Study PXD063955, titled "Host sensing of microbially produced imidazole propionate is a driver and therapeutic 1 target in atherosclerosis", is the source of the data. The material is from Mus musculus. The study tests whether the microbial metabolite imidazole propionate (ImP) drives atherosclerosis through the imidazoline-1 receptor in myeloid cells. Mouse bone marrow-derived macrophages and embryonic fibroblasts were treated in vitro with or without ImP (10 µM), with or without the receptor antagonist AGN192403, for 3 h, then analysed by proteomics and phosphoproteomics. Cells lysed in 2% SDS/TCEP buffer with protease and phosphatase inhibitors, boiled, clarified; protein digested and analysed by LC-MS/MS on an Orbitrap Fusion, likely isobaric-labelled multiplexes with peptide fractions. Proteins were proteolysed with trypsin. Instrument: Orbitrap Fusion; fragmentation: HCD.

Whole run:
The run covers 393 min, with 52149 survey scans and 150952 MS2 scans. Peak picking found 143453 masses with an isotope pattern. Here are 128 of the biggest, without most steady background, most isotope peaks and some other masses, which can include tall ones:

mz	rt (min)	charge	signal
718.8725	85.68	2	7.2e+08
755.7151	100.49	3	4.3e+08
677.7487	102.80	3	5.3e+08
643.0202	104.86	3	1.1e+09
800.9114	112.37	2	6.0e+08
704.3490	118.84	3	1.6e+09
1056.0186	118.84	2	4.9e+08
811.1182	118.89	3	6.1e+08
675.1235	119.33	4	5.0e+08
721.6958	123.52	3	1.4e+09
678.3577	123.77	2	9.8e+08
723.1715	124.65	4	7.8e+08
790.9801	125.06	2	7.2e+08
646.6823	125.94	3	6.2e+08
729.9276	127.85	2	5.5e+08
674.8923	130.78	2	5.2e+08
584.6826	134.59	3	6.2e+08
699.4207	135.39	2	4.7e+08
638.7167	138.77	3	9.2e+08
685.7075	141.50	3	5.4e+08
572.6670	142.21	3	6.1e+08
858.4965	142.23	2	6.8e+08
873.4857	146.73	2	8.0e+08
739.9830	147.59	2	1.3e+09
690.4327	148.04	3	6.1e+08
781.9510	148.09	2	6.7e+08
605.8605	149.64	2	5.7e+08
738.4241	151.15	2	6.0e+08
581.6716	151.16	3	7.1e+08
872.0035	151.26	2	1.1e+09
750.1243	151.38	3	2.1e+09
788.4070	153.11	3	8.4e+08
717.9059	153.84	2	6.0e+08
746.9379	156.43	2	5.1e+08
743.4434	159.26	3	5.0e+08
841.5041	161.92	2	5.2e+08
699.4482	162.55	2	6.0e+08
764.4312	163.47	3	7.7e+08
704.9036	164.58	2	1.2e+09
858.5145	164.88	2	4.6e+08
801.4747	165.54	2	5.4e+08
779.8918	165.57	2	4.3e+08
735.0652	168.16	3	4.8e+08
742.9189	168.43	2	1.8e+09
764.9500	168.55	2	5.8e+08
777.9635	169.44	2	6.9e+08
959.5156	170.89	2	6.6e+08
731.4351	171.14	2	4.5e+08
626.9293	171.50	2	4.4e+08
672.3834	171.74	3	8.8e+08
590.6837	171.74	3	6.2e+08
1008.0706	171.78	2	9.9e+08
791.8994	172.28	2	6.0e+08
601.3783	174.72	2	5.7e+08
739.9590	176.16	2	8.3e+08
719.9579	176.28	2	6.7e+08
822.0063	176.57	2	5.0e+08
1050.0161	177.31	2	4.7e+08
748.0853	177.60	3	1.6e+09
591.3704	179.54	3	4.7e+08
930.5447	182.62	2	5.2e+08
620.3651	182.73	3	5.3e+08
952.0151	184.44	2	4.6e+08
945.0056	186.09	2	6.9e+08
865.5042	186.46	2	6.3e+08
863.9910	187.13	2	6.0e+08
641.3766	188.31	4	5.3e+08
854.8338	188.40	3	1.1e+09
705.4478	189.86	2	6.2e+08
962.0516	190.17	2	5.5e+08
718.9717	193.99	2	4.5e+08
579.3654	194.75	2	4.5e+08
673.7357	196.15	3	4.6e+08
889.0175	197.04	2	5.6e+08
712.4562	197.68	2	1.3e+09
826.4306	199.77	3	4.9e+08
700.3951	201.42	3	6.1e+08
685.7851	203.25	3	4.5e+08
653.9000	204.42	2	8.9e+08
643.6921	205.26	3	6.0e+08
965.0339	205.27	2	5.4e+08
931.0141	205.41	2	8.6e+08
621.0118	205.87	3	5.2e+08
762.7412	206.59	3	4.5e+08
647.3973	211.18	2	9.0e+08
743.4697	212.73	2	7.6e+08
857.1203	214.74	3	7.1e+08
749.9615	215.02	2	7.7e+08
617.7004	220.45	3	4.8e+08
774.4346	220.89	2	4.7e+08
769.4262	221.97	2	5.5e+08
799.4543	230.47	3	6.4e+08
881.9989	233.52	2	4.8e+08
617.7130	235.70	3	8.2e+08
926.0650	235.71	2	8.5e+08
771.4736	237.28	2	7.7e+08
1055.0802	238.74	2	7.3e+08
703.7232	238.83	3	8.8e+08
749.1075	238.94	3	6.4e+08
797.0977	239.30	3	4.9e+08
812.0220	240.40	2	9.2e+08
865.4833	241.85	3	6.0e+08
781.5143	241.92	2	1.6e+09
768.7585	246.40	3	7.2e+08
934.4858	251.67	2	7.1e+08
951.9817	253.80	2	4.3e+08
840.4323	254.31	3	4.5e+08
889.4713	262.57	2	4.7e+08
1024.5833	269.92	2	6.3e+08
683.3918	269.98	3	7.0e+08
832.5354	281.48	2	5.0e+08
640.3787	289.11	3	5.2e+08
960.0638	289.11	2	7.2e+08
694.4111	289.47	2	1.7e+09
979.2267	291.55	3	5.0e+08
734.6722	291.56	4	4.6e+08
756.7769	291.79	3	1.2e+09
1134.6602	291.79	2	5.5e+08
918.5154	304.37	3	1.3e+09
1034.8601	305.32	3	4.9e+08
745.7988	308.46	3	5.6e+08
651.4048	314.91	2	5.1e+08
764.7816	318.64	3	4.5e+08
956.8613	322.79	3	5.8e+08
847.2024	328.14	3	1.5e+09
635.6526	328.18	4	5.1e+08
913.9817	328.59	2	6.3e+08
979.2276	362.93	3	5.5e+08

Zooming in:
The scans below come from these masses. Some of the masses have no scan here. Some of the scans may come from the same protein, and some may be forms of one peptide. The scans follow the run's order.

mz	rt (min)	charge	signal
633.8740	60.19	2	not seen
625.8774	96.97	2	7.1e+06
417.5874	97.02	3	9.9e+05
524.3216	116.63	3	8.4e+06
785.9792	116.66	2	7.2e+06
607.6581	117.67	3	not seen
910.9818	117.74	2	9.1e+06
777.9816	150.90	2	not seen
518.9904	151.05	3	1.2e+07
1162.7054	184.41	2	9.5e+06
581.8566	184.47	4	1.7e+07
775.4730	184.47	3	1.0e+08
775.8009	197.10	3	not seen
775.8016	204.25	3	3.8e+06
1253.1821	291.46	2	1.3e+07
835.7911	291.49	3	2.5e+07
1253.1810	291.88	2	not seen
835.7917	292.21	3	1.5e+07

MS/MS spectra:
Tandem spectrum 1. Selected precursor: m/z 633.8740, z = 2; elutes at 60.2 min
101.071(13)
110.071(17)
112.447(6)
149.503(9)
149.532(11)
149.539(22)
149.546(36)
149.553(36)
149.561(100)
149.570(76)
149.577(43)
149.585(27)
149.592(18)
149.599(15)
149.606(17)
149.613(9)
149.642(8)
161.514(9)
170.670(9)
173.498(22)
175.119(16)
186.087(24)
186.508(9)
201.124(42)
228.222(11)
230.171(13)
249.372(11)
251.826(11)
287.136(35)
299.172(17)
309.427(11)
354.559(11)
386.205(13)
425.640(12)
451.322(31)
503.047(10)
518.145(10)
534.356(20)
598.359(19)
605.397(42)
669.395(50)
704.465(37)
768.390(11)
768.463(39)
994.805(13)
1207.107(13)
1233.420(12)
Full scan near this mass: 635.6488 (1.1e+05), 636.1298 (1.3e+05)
Matched peaks: y1 (451.322), y4 (768.463), b2 (201.124), b4 (386.205), b6 (598.359), b7 (669.395), y2-CH4SO (534.356), y3-CH4SO (605.397), y4-CH4SO (704.465), Q immonium (101.071)
Proposed peptide: VTGQIVAM[Oxidation]K[TMTpro] (prob. 0.99)

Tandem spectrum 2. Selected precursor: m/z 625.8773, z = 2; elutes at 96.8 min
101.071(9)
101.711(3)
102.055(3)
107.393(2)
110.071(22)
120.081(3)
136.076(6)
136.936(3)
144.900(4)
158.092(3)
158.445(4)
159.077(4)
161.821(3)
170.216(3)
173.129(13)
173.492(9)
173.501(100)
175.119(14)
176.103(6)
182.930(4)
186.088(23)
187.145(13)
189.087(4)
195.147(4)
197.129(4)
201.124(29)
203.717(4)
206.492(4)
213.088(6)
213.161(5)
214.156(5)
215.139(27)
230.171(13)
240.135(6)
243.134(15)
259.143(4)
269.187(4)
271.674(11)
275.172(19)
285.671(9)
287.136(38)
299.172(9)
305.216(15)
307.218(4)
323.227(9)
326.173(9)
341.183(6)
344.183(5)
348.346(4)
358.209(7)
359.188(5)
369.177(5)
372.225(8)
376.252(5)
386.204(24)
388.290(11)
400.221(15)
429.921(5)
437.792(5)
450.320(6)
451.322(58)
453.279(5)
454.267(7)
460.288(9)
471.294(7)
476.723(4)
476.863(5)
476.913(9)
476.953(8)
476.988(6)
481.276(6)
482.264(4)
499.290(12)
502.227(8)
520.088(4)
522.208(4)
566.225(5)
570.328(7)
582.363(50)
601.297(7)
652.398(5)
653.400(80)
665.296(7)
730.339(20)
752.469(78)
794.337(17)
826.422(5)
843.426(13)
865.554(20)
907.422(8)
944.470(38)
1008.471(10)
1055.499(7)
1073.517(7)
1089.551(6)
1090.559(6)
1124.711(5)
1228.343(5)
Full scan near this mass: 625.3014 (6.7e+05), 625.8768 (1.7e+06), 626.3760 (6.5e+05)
Compared with scan 1, this peptide measures about 15.99 Da lighter. Recurring here: scan 1's b2, b4 and y1. Shifted by that mass: scan 1's y4 to 752.469.
Matched peaks: y1 (451.322), y2 (582.363), y3 (653.400), y4 (752.469), y5 (865.554), b2 (201.124), b4 (386.204), b5 (499.290), b3-H2O (240.135), b4-NH3 (369.177), b5-H2O (481.276), b5-NH3 (482.264), a2 (173.129), a4 (358.209), a5 (471.294), int TGQ (287.136), int GQI (299.172), int TGQI (400.221), Q immonium (101.071), tag ion (305.216)
Proposed peptide: VTGQIVAMK[TMTpro] (prob. 0.99)

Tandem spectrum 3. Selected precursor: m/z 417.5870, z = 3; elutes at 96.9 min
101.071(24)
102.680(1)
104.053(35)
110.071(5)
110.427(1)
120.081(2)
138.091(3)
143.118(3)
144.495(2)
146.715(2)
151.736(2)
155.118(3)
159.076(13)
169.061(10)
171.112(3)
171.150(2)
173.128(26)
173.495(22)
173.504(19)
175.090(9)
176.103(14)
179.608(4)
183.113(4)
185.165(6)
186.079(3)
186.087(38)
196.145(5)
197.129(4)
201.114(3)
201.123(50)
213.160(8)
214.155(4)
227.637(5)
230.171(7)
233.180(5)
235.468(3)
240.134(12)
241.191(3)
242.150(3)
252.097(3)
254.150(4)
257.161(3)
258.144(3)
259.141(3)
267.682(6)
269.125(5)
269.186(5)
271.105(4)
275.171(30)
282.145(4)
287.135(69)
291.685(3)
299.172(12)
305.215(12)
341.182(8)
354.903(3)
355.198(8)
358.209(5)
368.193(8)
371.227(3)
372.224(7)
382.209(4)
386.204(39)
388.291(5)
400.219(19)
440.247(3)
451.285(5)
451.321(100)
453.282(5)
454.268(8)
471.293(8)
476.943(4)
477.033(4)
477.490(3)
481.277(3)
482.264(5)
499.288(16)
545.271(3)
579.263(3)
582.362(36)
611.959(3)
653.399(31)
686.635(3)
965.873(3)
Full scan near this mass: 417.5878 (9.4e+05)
Same neutral mass as scan 2, in a different charge state and at about the same time. Recurring here: scan 2's b2, b4, b5, y1, y2 and y3.
Matched peaks: y1 (451.321), y2 (582.362), y2 2+ (291.685), y3 (653.399), b2 (201.123), b3 (258.144), b4 (386.204), b5 (499.288), b2-H2O (183.113), b3-H2O (240.134), b4-H2O (368.193), b5-H2O (481.277), b5-NH3 (482.264), a2 (173.128), a4 (358.209), a5 (471.293), int VA-CO (143.118), int TG (159.076), int VA (171.112), int IV-CO (185.165), int GQ (186.087), int IV (213.160), int QI-CO (214.155), int QI (242.150), int TGQ-H2O (269.125), int TGQ (287.135), int GQI (299.172), int TGQI (400.219), Q immonium (101.071), M immonium (104.053), tag ion (305.215)
Proposed peptide: VTGQIVAMK[TMTpro] (prob. 0.99)

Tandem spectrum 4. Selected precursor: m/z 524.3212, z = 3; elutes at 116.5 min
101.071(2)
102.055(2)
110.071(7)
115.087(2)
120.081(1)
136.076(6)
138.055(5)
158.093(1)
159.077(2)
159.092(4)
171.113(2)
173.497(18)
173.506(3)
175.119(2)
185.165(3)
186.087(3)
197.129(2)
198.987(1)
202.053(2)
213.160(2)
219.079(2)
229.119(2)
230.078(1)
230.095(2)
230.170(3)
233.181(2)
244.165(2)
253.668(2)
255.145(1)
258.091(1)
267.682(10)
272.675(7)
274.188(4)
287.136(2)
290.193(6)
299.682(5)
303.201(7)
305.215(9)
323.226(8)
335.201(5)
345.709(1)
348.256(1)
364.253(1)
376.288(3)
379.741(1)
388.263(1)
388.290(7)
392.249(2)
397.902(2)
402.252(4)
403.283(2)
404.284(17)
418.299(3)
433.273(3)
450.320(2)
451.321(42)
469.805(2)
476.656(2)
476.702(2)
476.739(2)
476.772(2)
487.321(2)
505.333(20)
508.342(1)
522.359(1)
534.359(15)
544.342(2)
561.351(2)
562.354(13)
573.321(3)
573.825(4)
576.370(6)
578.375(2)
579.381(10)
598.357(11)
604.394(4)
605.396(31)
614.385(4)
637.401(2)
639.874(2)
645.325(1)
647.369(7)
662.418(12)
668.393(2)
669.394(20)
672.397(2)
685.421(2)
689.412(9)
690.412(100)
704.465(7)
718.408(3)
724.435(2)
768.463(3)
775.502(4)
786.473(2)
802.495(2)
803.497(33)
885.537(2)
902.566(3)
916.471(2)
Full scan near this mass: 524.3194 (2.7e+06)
Against scan 1, the neutral mass is about 304.21 Da heavier. The peaks in common include that scan's y1 and y4. Shifted by that mass: that scan's b2 to 505.333, b4 to 690.412, b6 to 902.566.
Matched peaks: y1 (451.321), y2 (598.357), y2 2+ (299.682), y3 (669.394), y3 2+ (335.201), y4 (768.463), b1 (404.284), b2 (505.333), b3 (562.354), b4 (690.412), b5 (803.497), b6 (902.566), y2-CH4SO 2+ (267.682), y3-CH4SO (605.396), y3-CH4SO 2+ (303.201), y4-CH4SO (704.465), b2-H2O (487.321), b3-H2O (544.342), b4-H2O (672.397), b5-NH3 (786.473), b6-NH3 (885.537), a1 (376.288), a3 (534.359), a4 (662.418), a5 (775.502), int GQ-CO (158.093), int TG (159.077), int VA (171.113), int IV-CO (185.165), int GQ (186.087), int IV (213.160), int AM[Oxidation] (219.079), int TGQ (287.136), Q immonium (101.071), tag ion (305.215)
Proposed peptide: [TMTpro]-VTGQIVAM[Oxidation]K[TMTpro] (prob. 0.99)

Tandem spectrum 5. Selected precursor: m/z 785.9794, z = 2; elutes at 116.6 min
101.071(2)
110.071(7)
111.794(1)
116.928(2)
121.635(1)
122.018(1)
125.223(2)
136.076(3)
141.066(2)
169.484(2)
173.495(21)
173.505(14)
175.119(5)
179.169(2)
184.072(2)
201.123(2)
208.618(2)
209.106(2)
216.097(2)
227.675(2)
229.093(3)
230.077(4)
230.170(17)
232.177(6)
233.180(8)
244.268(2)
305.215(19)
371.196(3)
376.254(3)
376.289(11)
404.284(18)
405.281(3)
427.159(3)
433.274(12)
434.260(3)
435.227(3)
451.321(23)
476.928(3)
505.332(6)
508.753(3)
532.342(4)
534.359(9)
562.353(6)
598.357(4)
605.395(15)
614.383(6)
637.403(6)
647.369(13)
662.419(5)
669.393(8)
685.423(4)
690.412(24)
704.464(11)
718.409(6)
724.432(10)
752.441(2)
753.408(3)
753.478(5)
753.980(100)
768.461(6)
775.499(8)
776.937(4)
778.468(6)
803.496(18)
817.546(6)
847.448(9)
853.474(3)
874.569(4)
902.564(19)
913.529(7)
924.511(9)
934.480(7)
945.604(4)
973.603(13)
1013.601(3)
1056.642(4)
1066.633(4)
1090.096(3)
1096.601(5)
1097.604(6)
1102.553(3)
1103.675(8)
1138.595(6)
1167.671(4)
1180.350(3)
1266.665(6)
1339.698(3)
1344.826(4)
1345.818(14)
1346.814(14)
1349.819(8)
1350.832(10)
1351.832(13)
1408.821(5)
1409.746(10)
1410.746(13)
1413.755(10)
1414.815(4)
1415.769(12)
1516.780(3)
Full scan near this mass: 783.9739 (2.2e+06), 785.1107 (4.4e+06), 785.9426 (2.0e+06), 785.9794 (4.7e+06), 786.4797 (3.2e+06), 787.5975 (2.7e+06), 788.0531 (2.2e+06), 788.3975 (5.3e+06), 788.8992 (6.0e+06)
The same neutral mass as scan 4, at another charge and at about the same time. The peaks in common include scan 4's b3, b4, b5, b6, y1, y2, y3 and y4.
Matched peaks: y1 (451.321), y2 (598.357), y3 (669.393), y4 (768.461), y7 (1066.633), y8 (1167.671), b1 (404.284), b2 (505.332), b3 (562.353), b4 (690.412), b5 (803.496), b6 (902.564), b7 (973.603), y3-CH4SO (605.395), y4-CH4SO (704.464), y5-CH4SO (817.546), y8-CH4SO (1103.675), b8-CH4SO (1056.642), a1 (376.289), a3 (534.359), a4 (662.419), a5 (775.499), a6 (874.569), a7 (945.604), precursor-CH4SO 2+ (753.980), Q immonium (101.071), tag ion (305.215)
Proposed peptide: [TMTpro]-VTGQIVAM[Oxidation]K[TMTpro] (prob. 0.99)
Probably co-isolated: [TMTpro]-QVDAESWK[TMTpro] [z=2] - b2 (532.342), y2 (637.403), b3 (647.369), b4 (718.409), y3 (724.432), b5 (847.448), y4 (853.474), y5 (924.511), b6 (934.480)

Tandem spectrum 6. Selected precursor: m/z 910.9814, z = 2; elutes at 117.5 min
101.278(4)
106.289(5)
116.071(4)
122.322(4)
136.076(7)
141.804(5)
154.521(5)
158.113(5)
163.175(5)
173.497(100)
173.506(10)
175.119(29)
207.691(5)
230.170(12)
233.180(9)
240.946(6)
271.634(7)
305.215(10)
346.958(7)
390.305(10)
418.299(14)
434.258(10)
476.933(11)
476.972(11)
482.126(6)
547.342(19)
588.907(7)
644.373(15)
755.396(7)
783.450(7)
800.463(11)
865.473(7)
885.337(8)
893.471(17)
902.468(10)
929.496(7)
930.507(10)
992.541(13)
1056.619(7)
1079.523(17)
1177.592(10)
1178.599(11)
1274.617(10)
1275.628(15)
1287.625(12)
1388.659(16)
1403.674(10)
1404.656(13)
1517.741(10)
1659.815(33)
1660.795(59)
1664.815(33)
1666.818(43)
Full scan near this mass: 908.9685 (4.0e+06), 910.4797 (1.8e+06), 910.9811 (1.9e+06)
Matched peaks: y1 (175.119), y6 (644.373), y8 (800.463), y12 (1274.617), y13 (1403.674), b1 (418.299), b2 (547.342), b8 (1177.592), a1 (390.305), precursor-NH3 2+ (902.468), tag ion (305.215), b8 M+1 (1178.599), y12 M+1 (1275.628)
Proposed peptide: [TMTpro]-LESEEEGVPSTAIR (prob. 0.90)

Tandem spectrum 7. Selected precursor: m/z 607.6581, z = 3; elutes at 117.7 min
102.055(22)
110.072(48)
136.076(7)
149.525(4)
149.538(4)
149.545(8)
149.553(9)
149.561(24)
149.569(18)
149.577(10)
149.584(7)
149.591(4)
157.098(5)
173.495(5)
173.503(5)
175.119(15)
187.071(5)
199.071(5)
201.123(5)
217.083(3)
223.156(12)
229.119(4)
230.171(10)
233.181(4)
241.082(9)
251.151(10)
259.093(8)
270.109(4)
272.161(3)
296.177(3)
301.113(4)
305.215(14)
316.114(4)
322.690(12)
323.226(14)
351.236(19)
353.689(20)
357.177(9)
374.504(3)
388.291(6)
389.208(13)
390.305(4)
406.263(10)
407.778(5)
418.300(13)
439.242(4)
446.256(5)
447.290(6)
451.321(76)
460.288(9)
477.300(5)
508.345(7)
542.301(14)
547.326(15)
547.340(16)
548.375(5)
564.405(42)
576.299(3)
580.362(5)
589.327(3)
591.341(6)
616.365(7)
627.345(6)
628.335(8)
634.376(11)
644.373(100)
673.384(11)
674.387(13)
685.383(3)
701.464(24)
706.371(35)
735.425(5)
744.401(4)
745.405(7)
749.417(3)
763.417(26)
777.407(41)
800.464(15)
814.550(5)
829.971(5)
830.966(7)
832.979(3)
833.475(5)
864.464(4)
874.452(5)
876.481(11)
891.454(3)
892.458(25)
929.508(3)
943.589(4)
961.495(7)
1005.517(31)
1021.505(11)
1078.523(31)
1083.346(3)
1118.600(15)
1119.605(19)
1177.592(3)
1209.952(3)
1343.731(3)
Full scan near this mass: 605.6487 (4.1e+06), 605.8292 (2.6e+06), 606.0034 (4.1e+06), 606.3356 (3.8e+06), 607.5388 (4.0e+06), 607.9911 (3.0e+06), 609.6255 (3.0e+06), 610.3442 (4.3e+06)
Same neutral mass as scan 6, at another charge and at about the same time. Recurring here: scan 6's b1, b2, b8, y1, y6 and y8.
Matched peaks: y1 (175.119), y4 (460.288), y5 (547.326), y6 (644.373), y6 2+ (322.690), y8 (800.464), y9 (929.508), b1 (418.300), b2 (547.340), b3 (634.376), b4 (763.417), b5 (892.458), b6 (1021.505), b7 (1078.523), b8 (1177.592), y6-NH3 (627.345), b3-H2O (616.365), b4-H2O (745.405), b5-H2O (874.452), a1 (390.305), a4 (735.425), a5 (864.464), int EEG (316.114), int PSTA (357.177), E immonium (102.055), tag ion (305.215)
Proposed peptide: [TMTpro]-LESEEEGVPSTAIR (prob. 0.99)

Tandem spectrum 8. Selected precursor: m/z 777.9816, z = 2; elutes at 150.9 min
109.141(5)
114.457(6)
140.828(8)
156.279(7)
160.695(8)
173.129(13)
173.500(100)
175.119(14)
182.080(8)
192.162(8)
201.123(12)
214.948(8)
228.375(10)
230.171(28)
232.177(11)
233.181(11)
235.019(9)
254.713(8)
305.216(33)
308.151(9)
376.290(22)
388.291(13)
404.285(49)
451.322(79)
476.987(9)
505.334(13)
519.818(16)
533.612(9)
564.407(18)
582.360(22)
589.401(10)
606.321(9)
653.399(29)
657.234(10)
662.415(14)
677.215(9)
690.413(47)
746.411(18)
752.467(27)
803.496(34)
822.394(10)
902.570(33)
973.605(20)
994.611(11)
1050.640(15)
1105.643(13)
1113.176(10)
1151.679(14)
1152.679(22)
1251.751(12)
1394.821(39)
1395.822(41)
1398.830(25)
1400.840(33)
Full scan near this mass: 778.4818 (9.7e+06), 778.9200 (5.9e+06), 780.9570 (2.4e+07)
Compared with scan 2, this peptide measures about 304.21 Da heavier. Shared peaks include that scan's y1, y2, y3 and y4. Shifted by that mass: scan 2's b2 to 505.334, b4 to 690.413, b5 to 803.496.
Matched peaks: y1 (451.322), y2 (582.360), y3 (653.399), y4 (752.467), y7 (1050.640), y8 (1151.679), b1 (404.285), b2 (505.334), b4 (690.413), b5 (803.496), b6 (902.570), b7 (973.605), a1 (376.290), a4 (662.415), tag ion (305.216)
Proposed peptide: [TMTpro]-VTGQIVAMK[TMTpro] (prob. 0.99)

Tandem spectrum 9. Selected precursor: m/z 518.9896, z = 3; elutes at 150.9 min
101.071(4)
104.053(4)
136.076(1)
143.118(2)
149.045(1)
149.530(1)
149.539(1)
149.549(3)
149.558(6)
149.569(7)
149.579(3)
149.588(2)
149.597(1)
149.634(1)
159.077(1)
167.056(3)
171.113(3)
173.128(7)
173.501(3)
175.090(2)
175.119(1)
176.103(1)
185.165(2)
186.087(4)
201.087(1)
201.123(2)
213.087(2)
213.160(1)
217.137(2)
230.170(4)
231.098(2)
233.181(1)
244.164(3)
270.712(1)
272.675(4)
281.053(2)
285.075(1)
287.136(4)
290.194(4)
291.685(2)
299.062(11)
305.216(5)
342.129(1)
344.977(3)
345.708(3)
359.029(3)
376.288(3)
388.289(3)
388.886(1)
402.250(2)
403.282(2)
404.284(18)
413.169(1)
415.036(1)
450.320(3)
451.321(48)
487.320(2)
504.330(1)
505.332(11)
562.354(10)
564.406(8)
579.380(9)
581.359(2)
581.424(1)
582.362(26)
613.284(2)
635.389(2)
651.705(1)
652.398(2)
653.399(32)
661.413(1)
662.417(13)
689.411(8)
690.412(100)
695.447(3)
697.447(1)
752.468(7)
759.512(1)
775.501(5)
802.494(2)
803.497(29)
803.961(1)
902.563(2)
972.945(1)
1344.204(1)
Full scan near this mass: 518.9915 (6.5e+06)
The same neutral mass as scan 8, in a different charge state and at about the same time. The peaks in common include that scan's b2, b4, b5, b6, y1, y2, y3 and y4.
Matched peaks: y1 (451.321), y2 (582.362), y2 2+ (291.685), y3 (653.399), y4 (752.468), b1 (404.284), b2 (505.332), b3 (562.354), b4 (690.412), b5 (803.497), b6 (902.563), y3-H2O (635.389), b2-H2O (487.320), a1 (376.288), a4 (662.417), a5 (775.501), int VA-CO (143.118), int TG (159.077), int VA (171.113), int IV-CO (185.165), int GQ (186.087), int IV (213.160), int TGQ (287.136), Q immonium (101.071), M immonium (104.053), tag ion (305.216)
Proposed peptide: [TMTpro]-VTGQIVAMK[TMTpro] (prob. 0.99)

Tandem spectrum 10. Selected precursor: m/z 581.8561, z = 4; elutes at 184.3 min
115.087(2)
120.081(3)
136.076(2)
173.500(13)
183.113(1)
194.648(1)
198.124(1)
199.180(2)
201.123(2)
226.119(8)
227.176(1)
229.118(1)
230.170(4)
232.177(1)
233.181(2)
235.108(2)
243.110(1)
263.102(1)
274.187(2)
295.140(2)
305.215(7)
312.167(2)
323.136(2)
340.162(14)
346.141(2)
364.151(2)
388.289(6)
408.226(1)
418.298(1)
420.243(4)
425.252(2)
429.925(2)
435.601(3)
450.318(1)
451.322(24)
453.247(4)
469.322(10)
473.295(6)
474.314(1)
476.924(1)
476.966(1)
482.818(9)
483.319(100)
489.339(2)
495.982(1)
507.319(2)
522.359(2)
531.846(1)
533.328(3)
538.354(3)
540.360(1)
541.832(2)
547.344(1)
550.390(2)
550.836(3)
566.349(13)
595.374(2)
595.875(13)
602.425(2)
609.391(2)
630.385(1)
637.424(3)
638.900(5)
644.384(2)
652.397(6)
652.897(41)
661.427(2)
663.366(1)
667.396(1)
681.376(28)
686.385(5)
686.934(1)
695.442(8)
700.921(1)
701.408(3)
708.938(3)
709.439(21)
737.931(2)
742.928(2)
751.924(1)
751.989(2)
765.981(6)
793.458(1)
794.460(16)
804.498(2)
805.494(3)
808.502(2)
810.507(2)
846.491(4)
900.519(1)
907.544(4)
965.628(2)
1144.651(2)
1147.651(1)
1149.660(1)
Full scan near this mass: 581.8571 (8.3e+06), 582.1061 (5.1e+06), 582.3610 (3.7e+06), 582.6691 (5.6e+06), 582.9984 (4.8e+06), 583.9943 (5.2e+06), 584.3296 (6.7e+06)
Matched peaks: y1 (451.322), y2 (566.349), y3 (681.376), y4 (794.460), y5 (907.544), b1 (420.243), b2 (533.328), b3 (965.628), b3 2+ (483.319), b4 2+ (531.846), b5 2+ (595.875), b6 2+ (652.897), b7 2+ (709.439), b8 2+ (765.981), y3-H2O (663.366), b3-H2O 2+ (474.314), b6-NH3 2+ (644.384), b7-NH3 2+ (700.921), int PQ-CO (198.124), int LL-CO (199.180), int ID-CO (201.123), int PQ (226.119), int LL (227.176), int ID (229.118), int QN (243.110), int PQN (340.162), int PQNL (453.247), tag ion (305.215)
Proposed peptide: [TMTpro]-DLK[TMTpro]PQNLLIDDK[TMTpro] (prob. 0.99)

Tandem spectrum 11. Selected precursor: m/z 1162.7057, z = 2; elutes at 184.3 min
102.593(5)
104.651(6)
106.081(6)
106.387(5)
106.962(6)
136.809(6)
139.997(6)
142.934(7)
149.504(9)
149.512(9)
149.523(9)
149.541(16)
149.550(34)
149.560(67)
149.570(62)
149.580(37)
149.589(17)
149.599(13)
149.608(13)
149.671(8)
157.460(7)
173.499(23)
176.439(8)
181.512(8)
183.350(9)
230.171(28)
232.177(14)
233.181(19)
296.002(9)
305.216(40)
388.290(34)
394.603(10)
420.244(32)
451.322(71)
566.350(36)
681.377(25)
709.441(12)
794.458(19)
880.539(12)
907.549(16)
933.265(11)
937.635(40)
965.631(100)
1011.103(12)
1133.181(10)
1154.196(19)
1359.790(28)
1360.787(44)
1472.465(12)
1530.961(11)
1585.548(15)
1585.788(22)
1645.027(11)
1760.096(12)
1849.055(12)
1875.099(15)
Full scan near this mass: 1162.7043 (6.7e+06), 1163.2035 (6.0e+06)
The same neutral mass as scan 10, at another charge and at about the same time. The peaks in common include scan 10's b1, b3, b7 2+, y1, y2, y3, y4 and y5.
Matched peaks: y1 (451.322), y2 (566.350), y3 (681.377), y4 (794.458), y5 (907.549), y9 (1359.790), b1 (420.244), b3 (965.631), b7 2+ (709.441), b8 (1530.961), a3 (937.635), precursor-NH3 2+ (1154.196), tag ion (305.216), y9 M+1 (1360.787)
Proposed peptide: [TMTpro]-DLK[TMTpro]PQNLLIDDK[TMTpro] (prob. 0.99)

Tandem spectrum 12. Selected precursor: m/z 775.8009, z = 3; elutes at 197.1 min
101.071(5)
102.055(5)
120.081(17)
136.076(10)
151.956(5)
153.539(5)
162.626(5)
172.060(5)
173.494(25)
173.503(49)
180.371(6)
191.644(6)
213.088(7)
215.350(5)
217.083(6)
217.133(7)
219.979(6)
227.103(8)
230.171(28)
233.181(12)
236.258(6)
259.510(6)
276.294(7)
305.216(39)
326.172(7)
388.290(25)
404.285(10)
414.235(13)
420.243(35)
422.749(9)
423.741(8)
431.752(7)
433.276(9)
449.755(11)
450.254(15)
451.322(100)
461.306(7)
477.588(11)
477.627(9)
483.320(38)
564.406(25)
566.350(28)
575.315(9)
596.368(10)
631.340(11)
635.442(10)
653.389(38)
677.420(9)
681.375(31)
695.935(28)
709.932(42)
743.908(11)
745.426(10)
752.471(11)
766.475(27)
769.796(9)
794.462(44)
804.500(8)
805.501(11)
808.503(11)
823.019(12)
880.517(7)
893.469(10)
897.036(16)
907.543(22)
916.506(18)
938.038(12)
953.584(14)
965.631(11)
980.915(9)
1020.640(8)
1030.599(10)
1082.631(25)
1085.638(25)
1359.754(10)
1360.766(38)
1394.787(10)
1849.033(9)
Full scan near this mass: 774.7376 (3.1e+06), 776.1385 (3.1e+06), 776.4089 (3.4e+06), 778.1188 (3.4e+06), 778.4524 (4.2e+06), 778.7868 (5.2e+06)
Relative to scan 11, this peptide measures about 0.98 Da heavier. The peaks in common include scan 11's b1, b3, y1, y2, y3, y4 and y5. Shifted by that mass, divided by the ion's charge: that scan's b7 2+ to 709.932, y9 to 1360.766.
Matched peaks: y1 (451.322), y2 (566.350), y3 (681.375), y4 (794.462), y5 (907.543), y6 (1020.640), y9 (1360.766), y10 2+ (897.036), y11 2+ (953.584), b1 (420.243), b3 (965.631), b3 2+ (483.320), b5 2+ (596.368), b6 2+ (653.389), b7 2+ (709.932), b8 2+ (766.475), b9 2+ (823.019), b11 2+ (938.038), precursor-H2O 3+ (769.796), int PQ[Deamidated] (227.103), tag ion (305.216)
Proposed peptide: [TMTpro]-DLK[TMTpro]PQ[Deamidated]NLLIDDK[TMTpro] (prob. 0.80) / [TMTpro]-DLK[TMTpro]PQN[Deamidated]LLIDDK[TMTpro] (prob. 0.15)

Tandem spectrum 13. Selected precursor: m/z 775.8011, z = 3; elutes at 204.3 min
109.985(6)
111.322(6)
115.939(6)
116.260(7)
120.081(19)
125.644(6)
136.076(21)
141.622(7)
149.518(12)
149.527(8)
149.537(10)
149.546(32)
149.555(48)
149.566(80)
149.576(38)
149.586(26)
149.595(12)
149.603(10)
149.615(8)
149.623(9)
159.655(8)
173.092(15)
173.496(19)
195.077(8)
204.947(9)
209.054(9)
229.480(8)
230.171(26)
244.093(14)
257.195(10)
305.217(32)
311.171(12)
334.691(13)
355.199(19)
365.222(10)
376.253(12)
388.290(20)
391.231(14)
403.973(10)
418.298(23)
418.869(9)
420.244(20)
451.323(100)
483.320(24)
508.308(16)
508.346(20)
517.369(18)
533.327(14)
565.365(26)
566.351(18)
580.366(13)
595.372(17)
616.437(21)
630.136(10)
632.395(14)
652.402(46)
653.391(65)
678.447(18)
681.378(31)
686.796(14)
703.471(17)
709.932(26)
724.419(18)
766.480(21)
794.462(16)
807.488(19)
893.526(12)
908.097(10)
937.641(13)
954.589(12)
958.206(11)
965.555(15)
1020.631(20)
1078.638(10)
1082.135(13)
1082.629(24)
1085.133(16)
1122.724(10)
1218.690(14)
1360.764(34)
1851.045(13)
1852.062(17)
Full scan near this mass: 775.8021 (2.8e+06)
Compared with scan 11, the neutral mass is about 0.98 Da heavier. The peaks in common include scan 11's b1, y1, y2, y3 and y4. Moved by the same mass, divided by the ion's charge: that scan's b7 2+ to 709.932, y9 to 1360.764.
Matched peaks: y1 (451.323), y2 (566.351), y3 (681.378), y4 (794.462), y6 (1020.631), y9 (1360.764), b1 (420.244), b2 (533.327), b3 2+ (483.320), b6 2+ (653.391), b7 2+ (709.932), b8 2+ (766.480), a3 (937.641), tag ion (305.217)
Proposed peptide: [TMTpro]-DLK[TMTpro]PQN[Deamidated]LLIDDK[TMTpro] (prob. 0.80) / [TMTpro]-DLK[TMTpro]PQ[Deamidated]NLLIDDK[TMTpro] (prob. 0.20)

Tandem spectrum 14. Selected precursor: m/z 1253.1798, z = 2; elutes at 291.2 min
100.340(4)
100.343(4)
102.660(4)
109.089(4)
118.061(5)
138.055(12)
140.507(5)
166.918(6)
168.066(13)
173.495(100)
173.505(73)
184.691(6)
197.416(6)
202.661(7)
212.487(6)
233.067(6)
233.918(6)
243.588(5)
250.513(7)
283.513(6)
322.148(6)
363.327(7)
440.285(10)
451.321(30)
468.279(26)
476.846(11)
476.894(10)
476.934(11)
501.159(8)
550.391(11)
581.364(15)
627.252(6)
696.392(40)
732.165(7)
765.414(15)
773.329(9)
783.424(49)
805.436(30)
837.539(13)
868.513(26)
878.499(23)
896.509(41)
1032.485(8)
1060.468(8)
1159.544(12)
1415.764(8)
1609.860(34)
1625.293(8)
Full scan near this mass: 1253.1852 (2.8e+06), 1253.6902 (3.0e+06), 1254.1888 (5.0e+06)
Matched peaks: y1 (451.321), y2 (550.391), y5 (837.539), y10 (1415.764), y12 (1609.860), y12 2+ (805.436), b1 (468.279), b2 (581.364), b3 (696.392), b4 (783.424), b5 (896.509), b4-H2O (765.414), b5-H2O (878.499), a1 (440.285), a5 (868.513)
Proposed peptide: [TMTpro]-YLDSIPPGQFMDSSLVK[TMTpro] (prob. 0.99)

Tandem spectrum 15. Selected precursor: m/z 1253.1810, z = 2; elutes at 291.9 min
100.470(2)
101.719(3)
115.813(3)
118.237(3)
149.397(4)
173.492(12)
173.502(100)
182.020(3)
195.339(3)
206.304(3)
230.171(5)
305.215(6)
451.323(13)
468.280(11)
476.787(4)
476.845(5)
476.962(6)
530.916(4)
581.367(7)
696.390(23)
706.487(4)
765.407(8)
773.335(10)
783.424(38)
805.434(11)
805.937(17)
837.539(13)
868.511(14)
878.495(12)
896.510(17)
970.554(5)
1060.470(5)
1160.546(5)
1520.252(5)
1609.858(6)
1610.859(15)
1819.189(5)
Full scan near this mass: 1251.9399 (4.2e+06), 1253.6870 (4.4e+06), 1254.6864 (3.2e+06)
Same precursor as scan 14. The peaks in common include that scan's b2, b3, b4, b5, y1, y5, y12 and y12 2+.
Matched peaks: y1 (451.323), y5 (837.539), y12 (1609.858), y12 2+ (805.434), b1 (468.280), b2 (581.367), b3 (696.390), b4 (783.424), b5 (896.510), b4-H2O (765.407), b5-H2O (878.495), a5 (868.511), tag ion (305.215), y12 2+ M+1 (805.937)
Proposed peptide: [TMTpro]-YLDSIPPGQFMDSSLVK[TMTpro] (prob. 0.90)

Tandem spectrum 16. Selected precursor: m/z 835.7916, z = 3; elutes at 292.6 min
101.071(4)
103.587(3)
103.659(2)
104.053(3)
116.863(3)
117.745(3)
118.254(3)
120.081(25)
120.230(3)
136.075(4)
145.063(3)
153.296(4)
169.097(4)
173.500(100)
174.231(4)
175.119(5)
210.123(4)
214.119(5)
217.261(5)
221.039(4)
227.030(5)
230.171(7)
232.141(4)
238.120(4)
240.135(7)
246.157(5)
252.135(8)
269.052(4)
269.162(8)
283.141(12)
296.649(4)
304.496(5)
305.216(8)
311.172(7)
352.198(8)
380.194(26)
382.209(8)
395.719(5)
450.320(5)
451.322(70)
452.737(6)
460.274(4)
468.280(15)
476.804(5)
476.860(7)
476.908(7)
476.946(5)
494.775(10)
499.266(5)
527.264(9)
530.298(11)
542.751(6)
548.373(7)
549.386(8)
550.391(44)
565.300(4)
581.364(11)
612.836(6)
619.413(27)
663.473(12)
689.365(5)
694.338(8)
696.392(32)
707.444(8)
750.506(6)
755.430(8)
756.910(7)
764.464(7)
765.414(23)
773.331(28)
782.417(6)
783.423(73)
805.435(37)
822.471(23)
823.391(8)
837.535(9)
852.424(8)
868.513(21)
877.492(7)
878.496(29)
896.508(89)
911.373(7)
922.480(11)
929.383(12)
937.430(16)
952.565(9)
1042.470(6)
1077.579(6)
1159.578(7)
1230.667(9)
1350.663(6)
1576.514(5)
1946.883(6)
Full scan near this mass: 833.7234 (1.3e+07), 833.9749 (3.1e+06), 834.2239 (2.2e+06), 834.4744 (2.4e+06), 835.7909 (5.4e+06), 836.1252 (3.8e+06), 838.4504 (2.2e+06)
Same neutral mass as scan 15, in a different charge state. Shared peaks include scan 15's b1, b2, b3, b4, b5, y1, y5 and y12 2+.
Matched peaks: y1 (451.322), y2 (550.391), y3 (663.473), y4 (750.506), y5 (837.535), y6 (952.565), y8 (1230.667), y11 2+ (756.910), y12 2+ (805.435), b1 (468.280), b2 (581.364), b3 (696.392), b4 (783.423), b5 (896.508), b4-H2O (765.414), b5-H2O (878.496), a4 (755.430), a5 (868.513), int PPG (252.135), int PGQ (283.141), int PPGQ (380.194), int PPGQF (527.264), Q immonium (101.071), M immonium (104.053), F immonium (120.081), Y immonium (136.075), tag ion (305.216)
Proposed peptide: [TMTpro]-YLDSIPPGQFMDSSLVK[TMTpro] (prob. 0.99)

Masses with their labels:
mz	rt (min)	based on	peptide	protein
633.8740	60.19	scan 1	VTGQIVAM[Oxidation]K[TMTpro]	Cdk1
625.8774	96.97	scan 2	VTGQIVAMK[TMTpro]	Cdk1
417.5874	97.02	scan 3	VTGQIVAMK[TMTpro]	Cdk1
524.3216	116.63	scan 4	[TMTpro]-VTGQIVAM[Oxidation]K[TMTpro]	Cdk1
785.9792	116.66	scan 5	[TMTpro]-VTGQIVAM[Oxidation]K[TMTpro]	Cdk1
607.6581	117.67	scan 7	[TMTpro]-LESEEEGVPSTAIR	Cdk1
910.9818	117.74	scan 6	[TMTpro]-LESEEEGVPSTAIR	Cdk1
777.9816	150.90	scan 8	[TMTpro]-VTGQIVAMK[TMTpro]	Cdk1
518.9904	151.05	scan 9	[TMTpro]-VTGQIVAMK[TMTpro]	Cdk1
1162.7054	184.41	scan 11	[TMTpro]-DLK[TMTpro]PQNLLIDDK[TMTpro]	Cdk1
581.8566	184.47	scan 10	[TMTpro]-DLK[TMTpro]PQNLLIDDK[TMTpro]	Cdk1
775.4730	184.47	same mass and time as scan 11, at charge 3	[TMTpro]-DLK[TMTpro]PQNLLIDDK[TMTpro]	Cdk1
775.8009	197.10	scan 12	[TMTpro]-DLK[TMTpro]PQ[Deamidated]NLLIDDK[TMTpro] (site uncertain)	Cdk1
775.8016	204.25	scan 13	[TMTpro]-DLK[TMTpro]PQN[Deamidated]LLIDDK[TMTpro] (site uncertain)	Cdk1
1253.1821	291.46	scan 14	[TMTpro]-YLDSIPPGQFMDSSLVK[TMTpro]	Cdk1
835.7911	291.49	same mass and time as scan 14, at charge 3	[TMTpro]-YLDSIPPGQFMDSSLVK[TMTpro]	Cdk1
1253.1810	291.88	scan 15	[TMTpro]-YLDSIPPGQFMDSSLVK[TMTpro]	Cdk1
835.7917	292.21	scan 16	[TMTpro]-YLDSIPPGQFMDSSLVK[TMTpro]	Cdk1

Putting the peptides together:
- Scans 1, 2, 3, 4, 5, 6, 7, 8, 9, 10, 11, 12, 13, 14, 15 and 16: 4 peptides of Cyclin-dependent kinase 1 (Cdk1, P11440). These scans cover residues 25-33, 37-50, 90-106 and 128-139 of its 297 residues.